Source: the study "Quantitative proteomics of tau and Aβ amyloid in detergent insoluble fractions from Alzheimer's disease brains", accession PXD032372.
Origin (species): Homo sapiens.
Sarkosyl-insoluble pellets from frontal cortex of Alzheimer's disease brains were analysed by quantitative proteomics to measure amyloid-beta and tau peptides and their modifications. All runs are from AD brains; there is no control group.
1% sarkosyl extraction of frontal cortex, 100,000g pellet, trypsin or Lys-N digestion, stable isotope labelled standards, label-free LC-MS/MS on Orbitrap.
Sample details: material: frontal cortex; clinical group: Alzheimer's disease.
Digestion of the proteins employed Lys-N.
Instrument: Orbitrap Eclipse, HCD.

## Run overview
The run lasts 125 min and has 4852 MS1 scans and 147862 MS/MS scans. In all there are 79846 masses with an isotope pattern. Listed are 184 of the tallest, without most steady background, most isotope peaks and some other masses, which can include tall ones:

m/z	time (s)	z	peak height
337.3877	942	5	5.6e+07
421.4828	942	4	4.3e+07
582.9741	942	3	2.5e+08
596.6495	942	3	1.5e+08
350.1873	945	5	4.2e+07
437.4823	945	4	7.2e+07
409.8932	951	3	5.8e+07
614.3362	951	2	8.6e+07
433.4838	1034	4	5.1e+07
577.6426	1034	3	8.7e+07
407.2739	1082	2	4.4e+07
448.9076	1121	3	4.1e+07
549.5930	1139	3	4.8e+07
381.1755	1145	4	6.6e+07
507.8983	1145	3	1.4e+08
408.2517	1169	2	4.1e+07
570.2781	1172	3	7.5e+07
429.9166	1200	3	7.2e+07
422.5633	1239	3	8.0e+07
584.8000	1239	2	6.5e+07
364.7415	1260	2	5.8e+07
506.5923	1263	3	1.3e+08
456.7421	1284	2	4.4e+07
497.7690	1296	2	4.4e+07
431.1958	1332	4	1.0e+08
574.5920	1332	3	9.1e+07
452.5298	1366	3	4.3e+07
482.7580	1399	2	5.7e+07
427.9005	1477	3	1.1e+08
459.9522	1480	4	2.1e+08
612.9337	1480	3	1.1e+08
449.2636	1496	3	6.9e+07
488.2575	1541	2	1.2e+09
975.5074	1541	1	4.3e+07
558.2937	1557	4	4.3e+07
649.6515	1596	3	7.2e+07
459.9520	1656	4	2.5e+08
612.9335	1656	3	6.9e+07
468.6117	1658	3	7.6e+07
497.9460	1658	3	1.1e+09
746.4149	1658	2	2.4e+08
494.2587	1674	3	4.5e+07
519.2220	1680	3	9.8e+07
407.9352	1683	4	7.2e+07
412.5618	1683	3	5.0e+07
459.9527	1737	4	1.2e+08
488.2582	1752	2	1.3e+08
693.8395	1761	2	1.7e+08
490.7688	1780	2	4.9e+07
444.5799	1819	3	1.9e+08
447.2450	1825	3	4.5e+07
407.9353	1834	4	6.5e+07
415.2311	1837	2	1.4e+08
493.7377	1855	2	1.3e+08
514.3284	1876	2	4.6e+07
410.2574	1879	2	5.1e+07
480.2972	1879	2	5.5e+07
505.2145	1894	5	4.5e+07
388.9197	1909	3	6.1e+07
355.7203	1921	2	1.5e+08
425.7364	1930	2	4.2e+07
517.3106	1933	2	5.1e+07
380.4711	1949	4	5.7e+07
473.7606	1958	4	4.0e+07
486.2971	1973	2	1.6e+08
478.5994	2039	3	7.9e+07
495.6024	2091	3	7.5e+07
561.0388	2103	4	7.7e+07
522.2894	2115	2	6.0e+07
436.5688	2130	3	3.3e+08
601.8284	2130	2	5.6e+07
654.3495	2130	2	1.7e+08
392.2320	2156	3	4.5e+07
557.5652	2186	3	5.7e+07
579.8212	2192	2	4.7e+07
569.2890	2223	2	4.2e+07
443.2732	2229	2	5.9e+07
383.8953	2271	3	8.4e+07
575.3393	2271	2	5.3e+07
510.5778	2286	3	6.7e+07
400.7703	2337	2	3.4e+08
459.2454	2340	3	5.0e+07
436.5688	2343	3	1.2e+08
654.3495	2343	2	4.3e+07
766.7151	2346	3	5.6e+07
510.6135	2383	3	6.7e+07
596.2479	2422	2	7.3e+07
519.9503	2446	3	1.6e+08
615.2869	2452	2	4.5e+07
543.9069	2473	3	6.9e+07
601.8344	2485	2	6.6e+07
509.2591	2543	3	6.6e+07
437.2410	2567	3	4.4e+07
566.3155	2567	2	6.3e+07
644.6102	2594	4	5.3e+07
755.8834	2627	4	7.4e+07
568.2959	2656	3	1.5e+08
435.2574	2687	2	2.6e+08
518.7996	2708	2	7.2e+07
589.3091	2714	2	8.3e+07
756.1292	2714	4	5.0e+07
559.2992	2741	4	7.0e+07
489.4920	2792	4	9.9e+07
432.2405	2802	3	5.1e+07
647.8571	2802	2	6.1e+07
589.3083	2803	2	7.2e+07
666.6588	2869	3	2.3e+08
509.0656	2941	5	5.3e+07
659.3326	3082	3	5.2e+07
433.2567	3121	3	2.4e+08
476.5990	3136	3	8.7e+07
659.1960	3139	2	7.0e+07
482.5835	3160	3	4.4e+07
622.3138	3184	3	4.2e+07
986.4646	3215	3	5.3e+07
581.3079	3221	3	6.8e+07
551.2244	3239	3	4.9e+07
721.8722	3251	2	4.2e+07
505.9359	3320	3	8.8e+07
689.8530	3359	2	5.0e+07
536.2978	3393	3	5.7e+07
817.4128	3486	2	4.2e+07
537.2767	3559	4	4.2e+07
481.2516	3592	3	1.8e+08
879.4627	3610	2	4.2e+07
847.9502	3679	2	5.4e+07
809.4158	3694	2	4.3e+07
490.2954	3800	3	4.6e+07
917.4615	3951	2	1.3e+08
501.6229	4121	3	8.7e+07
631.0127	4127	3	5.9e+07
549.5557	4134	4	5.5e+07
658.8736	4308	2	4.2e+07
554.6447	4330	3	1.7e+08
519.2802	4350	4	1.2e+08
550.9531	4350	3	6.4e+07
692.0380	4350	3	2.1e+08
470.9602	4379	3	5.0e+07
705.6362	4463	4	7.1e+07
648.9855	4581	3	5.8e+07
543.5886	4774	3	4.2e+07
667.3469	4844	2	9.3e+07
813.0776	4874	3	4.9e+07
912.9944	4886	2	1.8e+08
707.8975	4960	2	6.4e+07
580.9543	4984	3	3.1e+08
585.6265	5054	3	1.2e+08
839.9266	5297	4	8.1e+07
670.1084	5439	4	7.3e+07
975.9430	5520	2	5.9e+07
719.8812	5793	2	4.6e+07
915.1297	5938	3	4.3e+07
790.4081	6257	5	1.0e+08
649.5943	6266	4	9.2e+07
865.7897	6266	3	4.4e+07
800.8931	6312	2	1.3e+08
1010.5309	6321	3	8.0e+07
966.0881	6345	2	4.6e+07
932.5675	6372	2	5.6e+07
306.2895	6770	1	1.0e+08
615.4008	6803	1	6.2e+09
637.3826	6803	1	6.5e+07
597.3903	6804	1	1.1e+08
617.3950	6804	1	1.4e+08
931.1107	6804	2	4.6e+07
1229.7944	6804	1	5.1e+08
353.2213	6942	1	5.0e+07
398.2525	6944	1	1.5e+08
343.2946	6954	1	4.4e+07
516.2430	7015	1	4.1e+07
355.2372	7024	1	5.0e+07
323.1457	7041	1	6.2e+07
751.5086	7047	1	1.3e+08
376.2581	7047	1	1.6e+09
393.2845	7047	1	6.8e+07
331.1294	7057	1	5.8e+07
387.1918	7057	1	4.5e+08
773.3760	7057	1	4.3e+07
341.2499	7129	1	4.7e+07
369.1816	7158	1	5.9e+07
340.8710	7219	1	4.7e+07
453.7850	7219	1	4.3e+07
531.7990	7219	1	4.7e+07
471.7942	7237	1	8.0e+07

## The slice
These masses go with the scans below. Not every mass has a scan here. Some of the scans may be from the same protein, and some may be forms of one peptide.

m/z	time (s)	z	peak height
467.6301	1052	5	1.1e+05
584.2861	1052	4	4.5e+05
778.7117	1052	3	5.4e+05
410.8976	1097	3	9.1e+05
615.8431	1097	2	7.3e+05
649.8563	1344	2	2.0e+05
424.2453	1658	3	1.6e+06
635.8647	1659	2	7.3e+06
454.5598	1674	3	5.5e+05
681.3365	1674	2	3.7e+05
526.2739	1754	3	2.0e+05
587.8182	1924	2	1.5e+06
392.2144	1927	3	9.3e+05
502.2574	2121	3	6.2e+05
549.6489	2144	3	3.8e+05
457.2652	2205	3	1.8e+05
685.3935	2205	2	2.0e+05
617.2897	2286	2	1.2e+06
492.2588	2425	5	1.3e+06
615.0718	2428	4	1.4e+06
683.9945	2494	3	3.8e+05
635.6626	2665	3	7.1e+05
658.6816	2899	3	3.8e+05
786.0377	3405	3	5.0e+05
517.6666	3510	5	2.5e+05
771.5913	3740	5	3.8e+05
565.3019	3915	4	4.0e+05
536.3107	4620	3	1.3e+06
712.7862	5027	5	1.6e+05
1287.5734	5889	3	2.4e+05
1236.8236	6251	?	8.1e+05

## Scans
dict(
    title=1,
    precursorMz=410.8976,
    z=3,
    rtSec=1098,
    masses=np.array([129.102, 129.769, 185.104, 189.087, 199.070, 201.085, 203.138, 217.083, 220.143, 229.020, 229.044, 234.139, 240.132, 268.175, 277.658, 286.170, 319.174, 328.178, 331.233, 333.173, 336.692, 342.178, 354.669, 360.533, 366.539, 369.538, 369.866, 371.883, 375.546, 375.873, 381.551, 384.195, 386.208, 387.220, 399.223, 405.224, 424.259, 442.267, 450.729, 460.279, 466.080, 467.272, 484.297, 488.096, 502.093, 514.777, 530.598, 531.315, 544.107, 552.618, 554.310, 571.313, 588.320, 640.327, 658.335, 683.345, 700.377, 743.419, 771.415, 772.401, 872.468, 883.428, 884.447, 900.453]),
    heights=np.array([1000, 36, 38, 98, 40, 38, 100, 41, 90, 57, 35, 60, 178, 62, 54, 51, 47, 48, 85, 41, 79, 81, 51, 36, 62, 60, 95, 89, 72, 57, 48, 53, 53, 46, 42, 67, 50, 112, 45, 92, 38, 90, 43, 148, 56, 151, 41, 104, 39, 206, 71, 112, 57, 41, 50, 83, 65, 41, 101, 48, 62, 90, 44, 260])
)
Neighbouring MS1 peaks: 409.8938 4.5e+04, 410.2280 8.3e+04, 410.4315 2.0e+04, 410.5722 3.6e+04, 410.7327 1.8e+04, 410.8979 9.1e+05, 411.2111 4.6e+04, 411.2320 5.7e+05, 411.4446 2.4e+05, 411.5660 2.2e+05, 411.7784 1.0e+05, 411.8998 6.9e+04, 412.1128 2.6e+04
Proposed peptides: {"KRAQSEAEKLA": 0.99}
Fragment matches:
m/z 203.138: y2
m/z 234.139: b4-NH3²⁺
m/z 268.175: b2-NH3
m/z 277.658: b5-NH3²⁺
m/z 286.170: b5²⁺
m/z 331.233: y3
m/z 342.178: b6-NH3²⁺
m/z 386.208: b7²⁺
m/z 405.224: p-NH3³⁺
m/z 442.267: y4-H2O
m/z 450.729: b8²⁺
m/z 460.279: y4
m/z 467.272: b4-NH3
m/z 484.297: b4
m/z 514.777: b9²⁺
m/z 531.315: y5
m/z 554.310: b5-NH3
m/z 571.313: b10²⁺
m/z 683.345: b6-NH3
m/z 700.377: b6
m/z 743.419: a7
m/z 771.415: b7
m/z 883.428: b8-NH3
m/z 900.453: b8

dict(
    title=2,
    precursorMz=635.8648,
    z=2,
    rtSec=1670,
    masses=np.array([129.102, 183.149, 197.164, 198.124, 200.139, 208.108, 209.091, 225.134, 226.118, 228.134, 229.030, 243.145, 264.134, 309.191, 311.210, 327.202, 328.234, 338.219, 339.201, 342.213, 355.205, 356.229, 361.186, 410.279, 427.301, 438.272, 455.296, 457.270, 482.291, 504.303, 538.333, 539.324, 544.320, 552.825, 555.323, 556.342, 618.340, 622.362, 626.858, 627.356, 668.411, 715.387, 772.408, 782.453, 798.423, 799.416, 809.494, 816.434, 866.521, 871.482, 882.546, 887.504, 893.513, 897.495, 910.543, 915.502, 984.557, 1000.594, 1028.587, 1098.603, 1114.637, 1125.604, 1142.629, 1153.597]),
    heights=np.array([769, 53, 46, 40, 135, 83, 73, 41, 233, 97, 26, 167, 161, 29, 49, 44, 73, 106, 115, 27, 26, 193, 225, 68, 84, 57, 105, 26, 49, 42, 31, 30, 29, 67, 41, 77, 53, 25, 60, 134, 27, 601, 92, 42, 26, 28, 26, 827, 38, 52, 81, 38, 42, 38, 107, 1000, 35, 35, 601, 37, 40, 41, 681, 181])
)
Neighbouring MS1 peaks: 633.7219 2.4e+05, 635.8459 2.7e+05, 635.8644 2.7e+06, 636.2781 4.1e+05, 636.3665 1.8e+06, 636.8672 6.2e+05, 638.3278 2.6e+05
Proposed peptides: {"KNLVELAELEL": 0.98}
Fragment matches:
m/z 200.139: NL-CO internal
m/z 225.134: b2-H2O
m/z 226.118: b2-NH3
m/z 228.134: NL internal
m/z 243.145: b2
m/z 327.202: NLV internal
m/z 328.234: a3
m/z 338.219: b3-H2O
m/z 339.201: b3-NH3
m/z 356.229: b3
m/z 427.301: a4
m/z 438.272: b4-NH3
m/z 455.296: b4
m/z 626.858: p-H2O²⁺
m/z 627.356: p-NH3²⁺
m/z 798.423: y7-H2O
m/z 816.434: y7
m/z 897.495: b8
m/z 915.502: y8
m/z 1028.587: y9
m/z 1125.604: y10-NH3
m/z 1142.629: y10

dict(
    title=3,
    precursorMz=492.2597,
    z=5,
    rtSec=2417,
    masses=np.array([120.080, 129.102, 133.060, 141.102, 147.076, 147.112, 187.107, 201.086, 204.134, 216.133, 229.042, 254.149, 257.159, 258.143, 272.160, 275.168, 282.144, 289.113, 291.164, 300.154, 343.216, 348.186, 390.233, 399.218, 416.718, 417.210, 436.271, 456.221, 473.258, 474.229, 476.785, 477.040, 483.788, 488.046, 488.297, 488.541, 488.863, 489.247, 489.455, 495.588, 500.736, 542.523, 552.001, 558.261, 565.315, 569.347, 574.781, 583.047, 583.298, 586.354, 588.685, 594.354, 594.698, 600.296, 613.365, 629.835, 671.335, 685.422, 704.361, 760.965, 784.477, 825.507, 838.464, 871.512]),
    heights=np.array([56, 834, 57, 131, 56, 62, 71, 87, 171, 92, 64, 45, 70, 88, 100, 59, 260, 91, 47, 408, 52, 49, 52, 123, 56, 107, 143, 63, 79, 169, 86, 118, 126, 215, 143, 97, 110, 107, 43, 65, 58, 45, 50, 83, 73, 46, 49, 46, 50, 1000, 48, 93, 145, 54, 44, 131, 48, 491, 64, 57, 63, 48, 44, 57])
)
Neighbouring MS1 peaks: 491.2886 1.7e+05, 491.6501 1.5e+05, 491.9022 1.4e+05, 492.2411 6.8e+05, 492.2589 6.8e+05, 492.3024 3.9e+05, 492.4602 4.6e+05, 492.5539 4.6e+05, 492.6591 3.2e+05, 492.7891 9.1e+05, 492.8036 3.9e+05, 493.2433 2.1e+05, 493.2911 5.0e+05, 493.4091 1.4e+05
Proposed peptides: {"KERQEAEEAKEALLQASRDQK": 0.90}
Fragment matches:
m/z 129.102: y1-H2O
m/z 147.112: y1
m/z 257.159: y2-H2O
m/z 258.143: b2
m/z 275.168: y2
m/z 416.718: y7²⁺
m/z 473.258: y8²⁺
m/z 500.736: b8²⁺
m/z 565.315: y10²⁺
m/z 600.296: b10²⁺
m/z 629.835: y11²⁺
m/z 671.335: b5
m/z 704.361: y6

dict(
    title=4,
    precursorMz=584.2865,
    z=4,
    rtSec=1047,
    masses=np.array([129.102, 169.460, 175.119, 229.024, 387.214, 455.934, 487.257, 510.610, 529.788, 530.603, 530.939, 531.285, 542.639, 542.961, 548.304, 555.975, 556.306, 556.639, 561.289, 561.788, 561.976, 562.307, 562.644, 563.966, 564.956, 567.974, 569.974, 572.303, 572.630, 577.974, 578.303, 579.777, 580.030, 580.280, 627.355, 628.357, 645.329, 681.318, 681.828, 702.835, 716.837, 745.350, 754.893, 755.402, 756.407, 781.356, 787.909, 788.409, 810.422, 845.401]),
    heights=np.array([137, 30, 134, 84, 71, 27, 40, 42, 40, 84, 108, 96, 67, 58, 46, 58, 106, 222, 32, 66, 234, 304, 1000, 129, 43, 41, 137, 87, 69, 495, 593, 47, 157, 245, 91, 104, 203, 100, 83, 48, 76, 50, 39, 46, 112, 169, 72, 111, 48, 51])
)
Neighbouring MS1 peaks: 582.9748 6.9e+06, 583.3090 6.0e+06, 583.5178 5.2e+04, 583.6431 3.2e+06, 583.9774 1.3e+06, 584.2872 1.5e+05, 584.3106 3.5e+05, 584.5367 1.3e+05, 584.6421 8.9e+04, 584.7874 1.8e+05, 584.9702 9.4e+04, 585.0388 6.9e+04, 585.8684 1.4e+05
Proposed peptides: {"KDRSEEERTTEAEKNERVQ": 0.90}
Fragment matches:
m/z 387.214: y6²⁺
m/z 487.257: b4
m/z 530.603: y13³⁺
m/z 530.939: y13³⁺ isotope
m/z 531.285: y4
m/z 579.777: p-H2O⁴⁺
m/z 580.030: p-NH3⁴⁺
m/z 580.280: p-NH3⁴⁺ isotope
m/z 645.329: y5
m/z 681.318: b11²⁺
m/z 716.837: b12²⁺
m/z 745.350: b6
m/z 755.402: y6-H2O
m/z 756.407: y6-NH3
m/z 781.356: b13²⁺
m/z 845.401: b14²⁺

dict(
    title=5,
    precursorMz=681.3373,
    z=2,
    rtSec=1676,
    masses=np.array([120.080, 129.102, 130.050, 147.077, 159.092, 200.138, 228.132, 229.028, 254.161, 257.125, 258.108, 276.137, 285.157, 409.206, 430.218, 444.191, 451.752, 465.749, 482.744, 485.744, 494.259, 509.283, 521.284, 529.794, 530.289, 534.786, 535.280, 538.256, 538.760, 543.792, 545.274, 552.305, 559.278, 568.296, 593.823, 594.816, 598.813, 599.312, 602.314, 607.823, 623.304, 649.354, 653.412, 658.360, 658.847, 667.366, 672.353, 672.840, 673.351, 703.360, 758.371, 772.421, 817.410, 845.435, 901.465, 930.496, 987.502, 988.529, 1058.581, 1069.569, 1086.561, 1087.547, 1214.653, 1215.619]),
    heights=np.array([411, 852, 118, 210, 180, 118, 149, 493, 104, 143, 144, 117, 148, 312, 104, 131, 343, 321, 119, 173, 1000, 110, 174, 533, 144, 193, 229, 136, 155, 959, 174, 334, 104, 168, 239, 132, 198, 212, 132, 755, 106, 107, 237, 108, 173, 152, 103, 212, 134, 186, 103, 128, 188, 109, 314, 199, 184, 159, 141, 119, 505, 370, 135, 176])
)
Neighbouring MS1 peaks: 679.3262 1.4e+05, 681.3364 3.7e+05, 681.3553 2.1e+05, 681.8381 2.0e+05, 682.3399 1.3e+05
Proposed peptides: {"KKESEAVEWQQ": 0.90}
Fragment matches:
m/z 130.050: y1-NH3
m/z 147.077: y1
m/z 159.092: imm W
m/z 257.125: y2-H2O
m/z 258.108: y2-NH3
m/z 444.191: y3-NH3
m/z 535.280: b9-H2O²⁺
m/z 602.314: b5
m/z 673.351: b6
m/z 772.421: b7
m/z 901.465: b8
m/z 1087.547: b9
m/z 1215.619: b10

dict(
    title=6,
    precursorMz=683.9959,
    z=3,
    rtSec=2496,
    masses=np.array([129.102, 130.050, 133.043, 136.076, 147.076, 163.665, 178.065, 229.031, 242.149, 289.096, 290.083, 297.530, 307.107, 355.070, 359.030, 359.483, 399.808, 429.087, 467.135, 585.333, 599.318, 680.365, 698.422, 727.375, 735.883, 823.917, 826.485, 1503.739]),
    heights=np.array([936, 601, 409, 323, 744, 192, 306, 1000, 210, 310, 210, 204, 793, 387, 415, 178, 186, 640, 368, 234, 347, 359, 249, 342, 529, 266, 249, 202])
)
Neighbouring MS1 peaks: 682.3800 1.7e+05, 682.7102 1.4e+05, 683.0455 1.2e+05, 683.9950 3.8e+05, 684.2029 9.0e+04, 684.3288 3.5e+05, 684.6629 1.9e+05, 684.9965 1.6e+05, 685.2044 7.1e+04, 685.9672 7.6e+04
Proposed peptides: {"KNKDVLQAETSQQLC[+57.0215]C[+57.0215]Q": 0.90}
Fragment matches:
m/z 130.050: y1-NH3
m/z 133.043: imm C(cam)
m/z 147.076: y1
m/z 242.149: LQ internal
m/z 289.096: y2-H2O
m/z 290.083: y2-NH3
m/z 307.107: y2
m/z 467.135: y3
m/z 585.333: b5
m/z 599.318: b11-NH3²⁺
m/z 698.422: b6
m/z 727.375: b13-NH3²⁺
m/z 735.883: b13²⁺
m/z 826.485: b7

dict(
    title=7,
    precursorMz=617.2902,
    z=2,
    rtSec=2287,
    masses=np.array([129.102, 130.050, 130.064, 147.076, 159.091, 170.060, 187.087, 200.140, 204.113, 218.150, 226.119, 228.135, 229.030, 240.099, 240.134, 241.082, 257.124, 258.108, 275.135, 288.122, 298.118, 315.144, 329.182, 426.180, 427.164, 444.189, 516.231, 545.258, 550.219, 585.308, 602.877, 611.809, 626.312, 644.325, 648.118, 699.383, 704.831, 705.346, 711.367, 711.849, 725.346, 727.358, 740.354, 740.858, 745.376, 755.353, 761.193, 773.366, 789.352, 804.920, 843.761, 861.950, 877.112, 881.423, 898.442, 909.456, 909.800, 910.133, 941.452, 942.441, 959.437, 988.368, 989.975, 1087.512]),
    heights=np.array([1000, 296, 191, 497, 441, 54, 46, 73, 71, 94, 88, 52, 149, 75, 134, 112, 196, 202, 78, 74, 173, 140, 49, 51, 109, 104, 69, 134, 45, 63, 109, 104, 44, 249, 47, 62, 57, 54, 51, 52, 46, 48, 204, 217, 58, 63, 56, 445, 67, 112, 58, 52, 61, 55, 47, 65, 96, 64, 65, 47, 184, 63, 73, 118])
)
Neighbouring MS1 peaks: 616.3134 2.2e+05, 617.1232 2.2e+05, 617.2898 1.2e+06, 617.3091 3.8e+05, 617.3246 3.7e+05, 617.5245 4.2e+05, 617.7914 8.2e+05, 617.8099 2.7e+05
Against scan 5, this peptide measures about 128.09 Da lighter. The peaks in common include that scan's y1. Moved by the same mass: scan 5's b6 to 545.258 (b5 here), b7 to 644.325 (b6 here), b8 to 773.366 (b7 here), b9 to 959.437 (b8 here), b10 to 1087.512 (b9 here).
Proposed peptides: {"KESEAVEWQQ": 0.99}
Fragment matches:
m/z 130.050: y1-NH3
m/z 147.076: y1
m/z 159.091: imm W
m/z 240.134: b2-H2O
m/z 257.124: y2-H2O
m/z 258.108: y2-NH3
m/z 275.135: y2
m/z 444.189: y3-NH3
m/z 545.258: b5
m/z 626.312: b6-H2O
m/z 644.325: b6
m/z 745.376: a7
m/z 755.353: b7-H2O
m/z 773.366: b7
m/z 959.437: b8
m/z 1087.512: b9

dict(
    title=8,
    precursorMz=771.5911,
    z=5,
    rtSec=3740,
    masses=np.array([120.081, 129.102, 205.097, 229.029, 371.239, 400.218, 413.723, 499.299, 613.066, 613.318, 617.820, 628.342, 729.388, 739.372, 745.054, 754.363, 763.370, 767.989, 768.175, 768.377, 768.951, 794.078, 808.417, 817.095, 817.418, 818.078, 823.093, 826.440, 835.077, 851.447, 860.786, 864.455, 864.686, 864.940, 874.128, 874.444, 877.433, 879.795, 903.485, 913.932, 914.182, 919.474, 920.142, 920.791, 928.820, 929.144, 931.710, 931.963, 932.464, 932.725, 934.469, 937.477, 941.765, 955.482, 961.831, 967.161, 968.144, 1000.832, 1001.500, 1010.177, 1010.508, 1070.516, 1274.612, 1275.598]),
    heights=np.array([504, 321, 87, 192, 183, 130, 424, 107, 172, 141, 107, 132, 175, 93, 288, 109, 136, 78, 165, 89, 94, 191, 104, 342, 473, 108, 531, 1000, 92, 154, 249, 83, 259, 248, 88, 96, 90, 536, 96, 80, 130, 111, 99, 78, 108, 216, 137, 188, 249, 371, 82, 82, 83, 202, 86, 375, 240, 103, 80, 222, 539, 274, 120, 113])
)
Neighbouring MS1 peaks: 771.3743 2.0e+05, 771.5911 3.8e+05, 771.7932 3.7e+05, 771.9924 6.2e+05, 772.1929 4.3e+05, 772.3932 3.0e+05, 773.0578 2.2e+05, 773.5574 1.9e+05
Proposed peptides: {"KGVDPNSRNSSRVLRPPGGGSNFSLGFDEPTEQPVR": 0.90}
Fragment matches:
m/z 120.081: imm F
m/z 205.097: GF internal
m/z 371.239: y3
m/z 400.218: b4
m/z 413.723: y7²⁺
m/z 499.299: y4
m/z 628.342: y5
m/z 729.388: y6
m/z 745.054: b22³⁺
m/z 767.989: p-H2O⁵⁺
m/z 768.175: p-NH3⁵⁺
m/z 768.377: p-NH3⁵⁺ isotope
m/z 794.078: b23³⁺
m/z 808.417: y7-H2O
m/z 823.093: b24³⁺
m/z 826.440: y7
m/z 860.786: b25³⁺
m/z 879.795: b26³⁺
m/z 928.820: b27³⁺
m/z 937.477: y8-H2O
m/z 955.482: y8
m/z 967.161: b28³⁺
m/z 1000.832: y28³⁺
m/z 1010.177: b29³⁺
m/z 1010.508: b29³⁺ isotope
m/z 1070.516: y9
m/z 1274.612: y11

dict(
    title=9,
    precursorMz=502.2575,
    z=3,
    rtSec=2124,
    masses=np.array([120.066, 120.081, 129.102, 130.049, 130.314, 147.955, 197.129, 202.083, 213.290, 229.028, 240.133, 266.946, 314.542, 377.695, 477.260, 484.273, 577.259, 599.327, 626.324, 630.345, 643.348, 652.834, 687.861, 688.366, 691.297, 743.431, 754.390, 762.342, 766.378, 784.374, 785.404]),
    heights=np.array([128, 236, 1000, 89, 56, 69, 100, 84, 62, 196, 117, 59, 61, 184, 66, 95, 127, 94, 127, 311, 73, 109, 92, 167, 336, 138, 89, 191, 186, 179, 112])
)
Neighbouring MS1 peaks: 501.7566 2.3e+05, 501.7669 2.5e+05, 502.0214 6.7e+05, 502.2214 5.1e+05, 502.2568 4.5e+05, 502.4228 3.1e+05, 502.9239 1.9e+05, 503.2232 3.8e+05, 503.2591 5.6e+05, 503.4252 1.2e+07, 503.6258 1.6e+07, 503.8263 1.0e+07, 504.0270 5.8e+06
Proposed peptides: {"KALTSELANARDES": 0.90}
Fragment matches:
m/z 484.273: b5-NH3
m/z 577.259: y5
m/z 630.345: b6
m/z 691.297: y6
m/z 743.431: b7
m/z 762.342: y7

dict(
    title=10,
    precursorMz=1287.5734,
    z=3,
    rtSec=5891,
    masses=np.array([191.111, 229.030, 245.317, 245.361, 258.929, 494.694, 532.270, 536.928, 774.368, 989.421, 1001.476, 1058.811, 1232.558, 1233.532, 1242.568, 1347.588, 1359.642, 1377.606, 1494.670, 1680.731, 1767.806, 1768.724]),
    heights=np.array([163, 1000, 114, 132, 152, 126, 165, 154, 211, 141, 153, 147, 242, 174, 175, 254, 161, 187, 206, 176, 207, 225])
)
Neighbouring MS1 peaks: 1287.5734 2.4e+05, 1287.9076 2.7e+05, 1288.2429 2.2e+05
Proposed peptides: {"KTQEDEEEISTSPGVSEFVSDAFDAC[+57.0215]NLNQEDLR with an M+1 precursor": 0.60}
Fragment matches:
m/z 532.270: y4
m/z 774.368: y6
m/z 989.421: b8
m/z 1232.558: y10
m/z 1233.532: y22-NH3²⁺
m/z 1347.588: y11
m/z 1377.606: b12
m/z 1494.670: y12
m/z 1680.731: y14

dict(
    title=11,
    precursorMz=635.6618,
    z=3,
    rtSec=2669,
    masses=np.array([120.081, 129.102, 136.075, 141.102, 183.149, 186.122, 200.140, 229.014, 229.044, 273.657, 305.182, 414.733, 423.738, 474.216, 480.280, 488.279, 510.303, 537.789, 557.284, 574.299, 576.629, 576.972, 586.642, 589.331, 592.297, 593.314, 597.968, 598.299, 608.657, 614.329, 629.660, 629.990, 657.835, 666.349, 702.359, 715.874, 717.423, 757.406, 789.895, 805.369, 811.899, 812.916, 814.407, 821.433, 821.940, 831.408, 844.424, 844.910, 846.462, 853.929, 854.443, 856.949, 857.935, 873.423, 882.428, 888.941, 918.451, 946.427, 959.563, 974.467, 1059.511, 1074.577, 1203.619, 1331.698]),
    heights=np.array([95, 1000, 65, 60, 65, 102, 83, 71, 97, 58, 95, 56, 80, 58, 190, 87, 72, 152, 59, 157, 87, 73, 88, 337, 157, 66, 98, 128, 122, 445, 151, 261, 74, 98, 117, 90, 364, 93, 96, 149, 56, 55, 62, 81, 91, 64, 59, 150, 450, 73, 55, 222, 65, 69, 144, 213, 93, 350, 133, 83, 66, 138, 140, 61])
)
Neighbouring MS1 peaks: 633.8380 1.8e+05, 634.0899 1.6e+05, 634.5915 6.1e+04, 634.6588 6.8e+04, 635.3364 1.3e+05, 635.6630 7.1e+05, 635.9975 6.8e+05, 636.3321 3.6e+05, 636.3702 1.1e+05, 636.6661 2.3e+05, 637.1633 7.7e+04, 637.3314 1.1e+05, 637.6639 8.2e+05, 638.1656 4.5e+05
Proposed peptides: {"KAQM[+15.9949]VQEDLEKTRAEL": 0.99}
Fragment matches:
m/z 200.140: b2
m/z 414.733: y7-H2O²⁺
m/z 423.738: y7²⁺
m/z 480.280: y8²⁺
m/z 488.279: y4
m/z 510.303: b5-CH4SO
m/z 537.789: y9²⁺
m/z 557.284: b5-NH3
m/z 574.299: b5
m/z 589.331: y5
m/z 593.314: y10-H2O²⁺
m/z 614.329: p-CH4SO³⁺
m/z 629.660: p-H2O³⁺
m/z 629.990: p-NH3³⁺
m/z 657.835: y11-NH3²⁺
m/z 666.349: y11²⁺
m/z 702.359: b6
m/z 715.874: y12²⁺
m/z 717.423: y6
m/z 814.407: b14-NH3²⁺
m/z 831.408: b7
m/z 844.424: y14-H2O²⁺
m/z 844.910: y14-NH3²⁺
m/z 846.462: y7
m/z 882.428: b8-CH4SO
m/z 888.941: y15²⁺
m/z 946.427: b8
m/z 959.563: y8
m/z 1059.511: b9
m/z 1074.577: y9
m/z 1203.619: y10
m/z 1331.698: y11

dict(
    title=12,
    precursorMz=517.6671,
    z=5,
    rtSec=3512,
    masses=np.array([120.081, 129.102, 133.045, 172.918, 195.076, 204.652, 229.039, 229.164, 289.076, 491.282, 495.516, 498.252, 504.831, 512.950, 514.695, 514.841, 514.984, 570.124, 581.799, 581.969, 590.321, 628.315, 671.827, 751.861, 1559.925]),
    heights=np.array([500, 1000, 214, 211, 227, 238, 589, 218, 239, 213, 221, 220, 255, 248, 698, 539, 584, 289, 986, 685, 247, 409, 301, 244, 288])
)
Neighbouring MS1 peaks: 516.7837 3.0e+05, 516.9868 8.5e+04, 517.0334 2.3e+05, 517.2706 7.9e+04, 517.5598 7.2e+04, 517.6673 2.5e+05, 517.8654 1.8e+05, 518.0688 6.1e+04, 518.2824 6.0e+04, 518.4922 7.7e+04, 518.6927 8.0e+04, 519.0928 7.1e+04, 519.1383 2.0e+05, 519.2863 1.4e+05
Proposed peptides: no peptide assigned

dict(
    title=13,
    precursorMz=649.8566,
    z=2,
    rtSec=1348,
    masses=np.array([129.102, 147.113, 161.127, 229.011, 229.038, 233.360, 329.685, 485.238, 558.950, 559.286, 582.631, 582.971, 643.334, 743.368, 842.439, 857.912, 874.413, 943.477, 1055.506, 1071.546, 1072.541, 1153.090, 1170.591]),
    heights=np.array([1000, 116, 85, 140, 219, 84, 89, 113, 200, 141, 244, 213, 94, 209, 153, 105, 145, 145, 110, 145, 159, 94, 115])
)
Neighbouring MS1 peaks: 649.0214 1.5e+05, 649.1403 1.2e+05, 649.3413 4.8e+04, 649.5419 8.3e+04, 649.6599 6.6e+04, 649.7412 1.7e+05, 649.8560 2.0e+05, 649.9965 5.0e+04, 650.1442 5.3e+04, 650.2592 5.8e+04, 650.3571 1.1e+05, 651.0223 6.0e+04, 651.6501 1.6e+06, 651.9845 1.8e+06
Proposed peptides: {"KVQTVSPREPAS": 0.99}
Fragment matches:
m/z 559.286: y5
m/z 743.368: y7
m/z 842.439: y8
m/z 943.477: y9
m/z 1071.546: y10
m/z 1072.541: y10 isotope

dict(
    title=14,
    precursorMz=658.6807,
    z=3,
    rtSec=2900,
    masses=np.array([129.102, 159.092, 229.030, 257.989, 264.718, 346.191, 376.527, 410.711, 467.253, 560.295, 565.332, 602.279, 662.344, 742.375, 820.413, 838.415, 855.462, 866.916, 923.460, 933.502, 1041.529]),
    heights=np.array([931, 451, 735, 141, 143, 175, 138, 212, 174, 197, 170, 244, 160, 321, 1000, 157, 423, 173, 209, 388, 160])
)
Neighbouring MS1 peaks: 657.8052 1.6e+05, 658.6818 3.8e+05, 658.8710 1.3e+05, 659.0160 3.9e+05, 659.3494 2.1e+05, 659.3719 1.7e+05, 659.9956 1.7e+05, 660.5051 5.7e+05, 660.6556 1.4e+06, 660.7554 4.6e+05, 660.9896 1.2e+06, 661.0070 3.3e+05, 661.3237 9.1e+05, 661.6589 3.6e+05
Proposed peptides: {"KLEQDQLWIGTKERTE": 0.90}
Fragment matches:
m/z 159.092: imm W
m/z 410.711: y7²⁺
m/z 467.253: y8²⁺
m/z 560.295: y9²⁺
m/z 662.344: y5
m/z 742.375: b6
m/z 820.413: y7
m/z 838.415: b7-NH3
m/z 855.462: b7
m/z 866.916: y14²⁺
m/z 923.460: y15²⁺
m/z 933.502: y8
m/z 1041.529: b8

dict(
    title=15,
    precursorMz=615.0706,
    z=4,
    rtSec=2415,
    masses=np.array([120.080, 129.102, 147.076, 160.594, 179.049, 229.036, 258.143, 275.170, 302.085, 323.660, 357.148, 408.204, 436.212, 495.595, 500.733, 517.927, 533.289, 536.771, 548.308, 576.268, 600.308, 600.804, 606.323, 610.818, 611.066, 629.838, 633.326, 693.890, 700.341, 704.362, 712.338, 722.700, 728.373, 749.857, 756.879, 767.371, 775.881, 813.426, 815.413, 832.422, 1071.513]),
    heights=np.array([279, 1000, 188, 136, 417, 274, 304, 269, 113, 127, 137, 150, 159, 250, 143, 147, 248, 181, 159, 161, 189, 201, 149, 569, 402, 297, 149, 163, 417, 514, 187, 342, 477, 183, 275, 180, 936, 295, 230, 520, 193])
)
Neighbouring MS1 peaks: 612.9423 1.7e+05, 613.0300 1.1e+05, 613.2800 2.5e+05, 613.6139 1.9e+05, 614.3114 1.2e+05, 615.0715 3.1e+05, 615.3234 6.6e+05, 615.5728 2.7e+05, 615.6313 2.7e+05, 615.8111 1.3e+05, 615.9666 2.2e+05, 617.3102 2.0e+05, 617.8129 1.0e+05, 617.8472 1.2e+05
Same neutral mass as scan 3, in a different charge state and at about the same time. Recurring here: that scan's b2, b8²⁺, b10²⁺, y2, y6 and y11²⁺.
Proposed peptides: {"KERQEAEEAKEALLQASRDQK": 0.99}
Fragment matches:
m/z 129.102: y1-H2O
m/z 258.143: b2
m/z 275.170: y2
m/z 408.204: y7-NH3²⁺
m/z 436.212: b7²⁺
m/z 500.733: b8²⁺
m/z 600.308: b10²⁺
m/z 600.804: b10²⁺ isotope
m/z 610.818: p-NH3⁴⁺
m/z 611.066: p-NH3⁴⁺ isotope
m/z 629.838: y11²⁺
m/z 633.326: y5
m/z 693.890: y12²⁺
m/z 700.341: b12²⁺
m/z 704.362: y6
m/z 728.373: b19³⁺
m/z 756.879: b13²⁺
m/z 813.426: b14²⁺
m/z 815.413: y7-NH3
m/z 832.422: y7
m/z 1071.513: b9

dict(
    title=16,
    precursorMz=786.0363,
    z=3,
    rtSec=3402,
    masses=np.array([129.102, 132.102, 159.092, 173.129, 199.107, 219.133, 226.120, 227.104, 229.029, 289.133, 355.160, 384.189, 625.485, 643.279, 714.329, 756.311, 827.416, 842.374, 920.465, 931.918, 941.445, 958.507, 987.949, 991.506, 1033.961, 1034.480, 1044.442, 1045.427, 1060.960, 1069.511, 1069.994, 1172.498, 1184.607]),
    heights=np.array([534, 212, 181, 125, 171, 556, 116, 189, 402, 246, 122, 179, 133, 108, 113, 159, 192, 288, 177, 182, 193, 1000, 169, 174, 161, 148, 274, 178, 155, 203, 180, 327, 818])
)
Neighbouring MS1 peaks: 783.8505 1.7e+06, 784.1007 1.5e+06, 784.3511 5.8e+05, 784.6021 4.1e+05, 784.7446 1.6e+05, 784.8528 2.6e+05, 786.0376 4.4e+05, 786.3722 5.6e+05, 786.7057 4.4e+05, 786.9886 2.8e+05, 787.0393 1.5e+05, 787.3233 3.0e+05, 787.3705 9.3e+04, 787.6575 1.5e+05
Proposed peptides: {"KC[+57.0215]PQEAGASDQPEPTRGAWASL": 0.90}
Fragment matches:
m/z 132.102: y1
m/z 159.092: imm W
m/z 199.107: PT internal
m/z 219.133: y2
m/z 226.120: PQ internal
m/z 227.104: PE internal
m/z 289.133: b2
m/z 355.160: PQE internal
m/z 643.279: b5
m/z 714.329: b6
m/z 842.374: b8
m/z 931.918: b18-H2O²⁺
m/z 958.507: y9
m/z 1033.961: b19²⁺
m/z 1034.480: y20²⁺
m/z 1044.442: b10
m/z 1060.960: b20-NH3²⁺
m/z 1172.498: b11
m/z 1184.607: y11

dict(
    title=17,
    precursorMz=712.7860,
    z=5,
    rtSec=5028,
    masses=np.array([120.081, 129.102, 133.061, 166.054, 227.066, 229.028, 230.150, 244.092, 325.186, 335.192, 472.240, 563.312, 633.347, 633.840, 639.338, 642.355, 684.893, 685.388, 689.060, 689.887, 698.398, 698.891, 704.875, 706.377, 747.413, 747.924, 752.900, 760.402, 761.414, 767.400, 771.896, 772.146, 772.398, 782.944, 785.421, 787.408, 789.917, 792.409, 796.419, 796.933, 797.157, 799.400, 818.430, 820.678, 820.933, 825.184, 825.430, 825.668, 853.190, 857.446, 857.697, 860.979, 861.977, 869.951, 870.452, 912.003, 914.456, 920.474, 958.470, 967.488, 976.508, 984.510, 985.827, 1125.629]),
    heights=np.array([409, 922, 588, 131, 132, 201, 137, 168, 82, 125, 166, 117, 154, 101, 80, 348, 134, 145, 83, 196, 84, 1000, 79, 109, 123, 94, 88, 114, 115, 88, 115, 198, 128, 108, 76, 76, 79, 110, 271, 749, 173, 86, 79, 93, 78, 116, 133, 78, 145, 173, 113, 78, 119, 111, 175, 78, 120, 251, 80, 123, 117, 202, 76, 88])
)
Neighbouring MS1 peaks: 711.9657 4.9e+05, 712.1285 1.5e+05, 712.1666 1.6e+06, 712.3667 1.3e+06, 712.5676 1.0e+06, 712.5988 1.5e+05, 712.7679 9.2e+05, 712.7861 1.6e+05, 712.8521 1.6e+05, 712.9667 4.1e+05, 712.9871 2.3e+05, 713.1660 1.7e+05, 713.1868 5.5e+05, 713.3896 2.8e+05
Proposed peptides: {"KQTSGYIVYGLFMLHTKIVNRKTTIYEIQD": 0.60}
Fragment matches:
m/z 120.081: b2-H2O²⁺
m/z 244.092: y2-H2O
m/z 633.840: y10²⁺
m/z 760.402: b7-H2O
m/z 792.409: b14-H2O²⁺
m/z 796.933: y13²⁺
m/z 860.979: y14²⁺
m/z 869.951: b15²⁺
m/z 870.452: b15²⁺ isotope
m/z 920.474: b16²⁺

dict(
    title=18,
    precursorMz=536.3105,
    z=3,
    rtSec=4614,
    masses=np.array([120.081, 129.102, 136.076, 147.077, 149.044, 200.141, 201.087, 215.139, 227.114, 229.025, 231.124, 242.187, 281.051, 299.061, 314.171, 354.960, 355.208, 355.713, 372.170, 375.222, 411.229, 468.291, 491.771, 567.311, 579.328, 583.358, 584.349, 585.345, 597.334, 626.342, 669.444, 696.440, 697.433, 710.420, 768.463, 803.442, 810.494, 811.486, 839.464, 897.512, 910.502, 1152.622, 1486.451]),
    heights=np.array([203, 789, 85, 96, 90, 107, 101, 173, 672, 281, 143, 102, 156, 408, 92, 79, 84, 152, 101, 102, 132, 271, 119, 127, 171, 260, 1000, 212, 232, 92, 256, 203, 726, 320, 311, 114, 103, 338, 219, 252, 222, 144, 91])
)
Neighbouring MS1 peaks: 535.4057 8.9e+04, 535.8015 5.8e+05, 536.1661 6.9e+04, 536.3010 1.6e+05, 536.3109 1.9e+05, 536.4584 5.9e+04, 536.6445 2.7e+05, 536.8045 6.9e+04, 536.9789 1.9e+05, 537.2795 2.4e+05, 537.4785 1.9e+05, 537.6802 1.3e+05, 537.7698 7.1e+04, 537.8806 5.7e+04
Proposed peptides: {"KNLVELAELELKHA": 0.98}
Fragment matches:
m/z 201.087: AE internal
m/z 227.114: y2
m/z 242.187: LK internal
m/z 314.171: ELA internal
m/z 355.208: y3
m/z 355.713: y6²⁺
m/z 411.229: y7-H2O²⁺
m/z 468.291: y4
m/z 567.311: b5-NH3
m/z 579.328: y5-H2O
m/z 584.349: b5
m/z 597.334: y5
m/z 626.342: y11²⁺
m/z 697.433: b6
m/z 710.420: y6
m/z 768.463: b7
m/z 839.464: y7
m/z 897.512: b8
m/z 910.502: y8
m/z 1152.622: y10

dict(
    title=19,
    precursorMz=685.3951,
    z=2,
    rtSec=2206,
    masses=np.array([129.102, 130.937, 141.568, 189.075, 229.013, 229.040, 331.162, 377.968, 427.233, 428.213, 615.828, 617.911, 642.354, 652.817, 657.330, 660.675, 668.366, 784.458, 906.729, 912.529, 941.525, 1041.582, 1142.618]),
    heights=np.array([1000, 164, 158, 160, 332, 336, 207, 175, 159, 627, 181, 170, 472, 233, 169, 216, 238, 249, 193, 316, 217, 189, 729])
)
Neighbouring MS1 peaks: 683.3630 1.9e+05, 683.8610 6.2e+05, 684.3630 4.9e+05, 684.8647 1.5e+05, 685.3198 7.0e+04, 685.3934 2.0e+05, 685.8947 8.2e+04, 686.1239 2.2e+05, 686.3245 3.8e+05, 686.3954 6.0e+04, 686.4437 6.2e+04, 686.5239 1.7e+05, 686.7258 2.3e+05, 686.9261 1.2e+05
Proposed peptides: {"KVTEQALLRPQS": 0.90}
Fragment matches:
m/z 331.162: y3
m/z 912.529: y8
m/z 1142.618: y10

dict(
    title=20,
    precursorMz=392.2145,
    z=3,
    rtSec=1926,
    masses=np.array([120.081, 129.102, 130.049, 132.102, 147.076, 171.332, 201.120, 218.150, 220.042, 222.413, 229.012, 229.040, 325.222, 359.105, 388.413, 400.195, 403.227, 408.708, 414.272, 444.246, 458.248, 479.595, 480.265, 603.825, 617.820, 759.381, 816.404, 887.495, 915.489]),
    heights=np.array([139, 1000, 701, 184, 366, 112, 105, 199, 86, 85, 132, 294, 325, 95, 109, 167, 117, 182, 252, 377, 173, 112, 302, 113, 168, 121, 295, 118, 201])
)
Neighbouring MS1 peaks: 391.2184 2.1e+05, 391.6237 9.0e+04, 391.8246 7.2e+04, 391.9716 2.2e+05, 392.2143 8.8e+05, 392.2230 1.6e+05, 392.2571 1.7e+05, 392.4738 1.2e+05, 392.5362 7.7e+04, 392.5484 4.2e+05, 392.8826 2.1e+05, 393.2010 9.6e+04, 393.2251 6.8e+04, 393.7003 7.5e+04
Proposed peptides: {"KSLKDEDVLQ": 0.90}
Fragment matches:
m/z 130.049: y1-NH3
m/z 147.076: y1
m/z 400.195: b7-NH3²⁺
m/z 408.708: b7²⁺
m/z 444.246: SLKD internal
m/z 458.248: b8²⁺
m/z 480.265: y8²⁺
m/z 816.404: b7
m/z 887.495: a8
m/z 915.489: b8

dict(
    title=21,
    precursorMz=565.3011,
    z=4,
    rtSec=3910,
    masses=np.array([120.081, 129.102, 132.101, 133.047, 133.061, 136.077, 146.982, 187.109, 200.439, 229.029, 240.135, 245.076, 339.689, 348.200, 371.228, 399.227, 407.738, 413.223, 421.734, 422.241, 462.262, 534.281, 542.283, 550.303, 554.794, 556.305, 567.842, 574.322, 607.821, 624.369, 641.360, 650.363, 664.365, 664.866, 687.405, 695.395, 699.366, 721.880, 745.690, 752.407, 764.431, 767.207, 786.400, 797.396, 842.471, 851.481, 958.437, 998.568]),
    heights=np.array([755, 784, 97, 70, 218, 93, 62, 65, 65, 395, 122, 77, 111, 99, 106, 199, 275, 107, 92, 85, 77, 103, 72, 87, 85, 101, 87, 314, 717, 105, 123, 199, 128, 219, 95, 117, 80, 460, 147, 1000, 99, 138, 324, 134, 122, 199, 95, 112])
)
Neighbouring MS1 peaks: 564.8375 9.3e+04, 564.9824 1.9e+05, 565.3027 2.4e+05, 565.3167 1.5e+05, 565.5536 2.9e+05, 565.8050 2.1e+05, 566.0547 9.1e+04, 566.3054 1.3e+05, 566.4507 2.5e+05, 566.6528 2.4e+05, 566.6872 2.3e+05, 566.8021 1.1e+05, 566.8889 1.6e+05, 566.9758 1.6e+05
Proposed peptides: {"KKIERLDTDDLDEIEKIAN": 0.90}
Fragment matches:
m/z 129.102: b2²⁺
m/z 133.061: y1
m/z 371.228: KIE internal
m/z 550.303: b9²⁺
m/z 556.305: y5-H2O
m/z 574.322: y5
m/z 607.821: b10²⁺
m/z 664.365: b11²⁺
m/z 687.405: y6
m/z 721.880: b12²⁺
m/z 786.400: b13²⁺

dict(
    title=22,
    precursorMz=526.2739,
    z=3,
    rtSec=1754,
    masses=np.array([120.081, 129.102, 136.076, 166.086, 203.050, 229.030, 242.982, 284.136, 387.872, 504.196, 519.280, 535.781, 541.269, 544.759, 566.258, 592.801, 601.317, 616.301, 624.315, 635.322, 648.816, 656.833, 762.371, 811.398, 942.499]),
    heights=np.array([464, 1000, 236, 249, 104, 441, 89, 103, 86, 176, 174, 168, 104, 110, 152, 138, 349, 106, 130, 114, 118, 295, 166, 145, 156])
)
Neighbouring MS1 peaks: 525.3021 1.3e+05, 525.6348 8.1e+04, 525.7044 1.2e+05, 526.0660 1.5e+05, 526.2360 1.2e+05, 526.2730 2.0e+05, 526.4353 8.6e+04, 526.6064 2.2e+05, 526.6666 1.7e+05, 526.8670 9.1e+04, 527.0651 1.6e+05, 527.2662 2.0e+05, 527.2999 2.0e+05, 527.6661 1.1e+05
Proposed peptides: {"KAVQEERTQNQVF": 0.90}
Fragment matches:
m/z 120.081: imm F
m/z 166.086: y1
m/z 535.781: b9²⁺
m/z 592.801: b10²⁺
m/z 635.322: y5
m/z 656.833: b11²⁺
m/z 942.499: b8

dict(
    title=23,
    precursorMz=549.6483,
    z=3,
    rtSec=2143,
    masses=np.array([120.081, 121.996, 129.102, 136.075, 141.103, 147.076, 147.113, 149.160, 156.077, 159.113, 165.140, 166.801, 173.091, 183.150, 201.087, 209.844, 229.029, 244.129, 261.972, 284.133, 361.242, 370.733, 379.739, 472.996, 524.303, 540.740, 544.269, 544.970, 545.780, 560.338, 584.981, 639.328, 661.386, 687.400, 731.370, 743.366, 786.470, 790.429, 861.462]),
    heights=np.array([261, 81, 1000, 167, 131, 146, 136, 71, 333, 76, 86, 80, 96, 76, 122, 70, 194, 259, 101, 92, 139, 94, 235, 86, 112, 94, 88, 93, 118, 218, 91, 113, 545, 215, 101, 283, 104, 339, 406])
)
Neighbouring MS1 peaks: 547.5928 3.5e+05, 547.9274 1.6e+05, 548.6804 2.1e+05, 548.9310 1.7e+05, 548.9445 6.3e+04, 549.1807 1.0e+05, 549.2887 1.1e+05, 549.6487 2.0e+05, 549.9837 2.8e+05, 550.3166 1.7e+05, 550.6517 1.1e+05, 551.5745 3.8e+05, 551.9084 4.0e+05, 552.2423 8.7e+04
Proposed peptides: {"KKITESVAETAQTIK": 0.99}
Fragment matches:
m/z 129.102: b2²⁺
m/z 147.113: y1
m/z 173.091: TA internal
m/z 201.087: AE internal
m/z 361.242: y3
m/z 560.338: y5
m/z 639.328: y12²⁺
m/z 661.386: y6
m/z 687.400: b6
m/z 786.470: b7
m/z 790.429: y7
m/z 861.462: y8

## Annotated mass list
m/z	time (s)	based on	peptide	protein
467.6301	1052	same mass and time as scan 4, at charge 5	KDRSEEERTTEAEKNERVQ	MSN
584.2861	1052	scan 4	KDRSEEERTTEAEKNERVQ	MSN
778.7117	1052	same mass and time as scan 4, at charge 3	KDRSEEERTTEAEKNERVQ	MSN
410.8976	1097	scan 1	KRAQSEAEKLA	MSN
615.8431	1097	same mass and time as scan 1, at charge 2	KRAQSEAEKLA	MSN
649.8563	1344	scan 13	KVQTVSPREPAS	PLEKHA1
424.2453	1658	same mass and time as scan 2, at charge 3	KNLVELAELEL	SNX6
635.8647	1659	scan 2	KNLVELAELEL	SNX6
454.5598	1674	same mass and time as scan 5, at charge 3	KKESEAVEWQQ	MSN
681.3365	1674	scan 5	KKESEAVEWQQ	MSN
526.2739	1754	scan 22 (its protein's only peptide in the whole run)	KAVQEERTQNQVF	CALCOCO1 (rests on one peptide)
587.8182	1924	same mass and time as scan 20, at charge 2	KSLKDEDVLQ	TECR
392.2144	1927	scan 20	KSLKDEDVLQ	TECR
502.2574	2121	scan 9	KALTSELANARDES	MSN
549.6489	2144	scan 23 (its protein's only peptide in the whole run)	KKITESVAETAQTIK	SYAP1 (rests on one peptide)
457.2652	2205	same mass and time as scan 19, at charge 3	KVTEQALLRPQS	PLEKHA1
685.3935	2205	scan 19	KVTEQALLRPQS	PLEKHA1
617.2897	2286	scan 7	KESEAVEWQQ	MSN
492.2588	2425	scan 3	KERQEAEEAKEALLQASRDQK	MSN
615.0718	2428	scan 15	KERQEAEEAKEALLQASRDQK	MSN
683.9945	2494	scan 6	KNKDVLQAETSQQLC[+57.0215]C[+57.0215]Q	SNX6
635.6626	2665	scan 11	KAQM[+15.9949]VQEDLEKTRAEL	MSN
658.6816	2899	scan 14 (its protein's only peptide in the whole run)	KLEQDQLWIGTKERTE	UBFD1 (rests on one peptide)
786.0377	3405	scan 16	KC[+57.0215]PQEAGASDQPEPTRGAWASL	AKAP5
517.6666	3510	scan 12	not assigned	-
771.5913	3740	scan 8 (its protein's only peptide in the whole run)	KGVDPNSRNSSRVLRPPGGGSNFSLGFDEPTEQPVR	JPT1 (rests on one peptide)
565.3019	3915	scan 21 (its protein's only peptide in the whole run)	KKIERLDTDDLDEIEKIAN	DDX19A (or a close relative) (rests on one peptide)
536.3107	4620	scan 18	KNLVELAELELKHA	SNX6
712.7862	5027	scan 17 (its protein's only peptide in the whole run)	KQTSGYIVYGLFMLHTKIVNRKTTIYEIQD (uncertain)	PYHIN1, if the peptide is right (rests on one peptide)
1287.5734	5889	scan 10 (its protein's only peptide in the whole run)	KTQEDEEEISTSPGVSEFVSDAFDAC[+57.0215]NLNQEDLR with an M+1 precursor (uncertain)	SYAP1, if the peptide is right (rests on one peptide)
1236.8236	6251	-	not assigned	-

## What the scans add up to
- Scans 1, 3, 4, 5, 7, 9, 11 and 15: 7 peptides of Moesin (MSN, P26038). These scans cover residues 380-411, 437-463, 501-519 and 523-536 of its 577 residues.
- Scans 2, 6 and 18: 3 peptides of Sorting nexin-6 (SNX6, Q9UNH7). These scans cover residues 333-349 and 375-388 of its 406 residues.
- Scans 13 and 19: 2 peptides of Pleckstrin homology domain-containing family A member 1 (PLEKHA1, Q9HB21). These scans cover residues 357-380 of its 404 residues.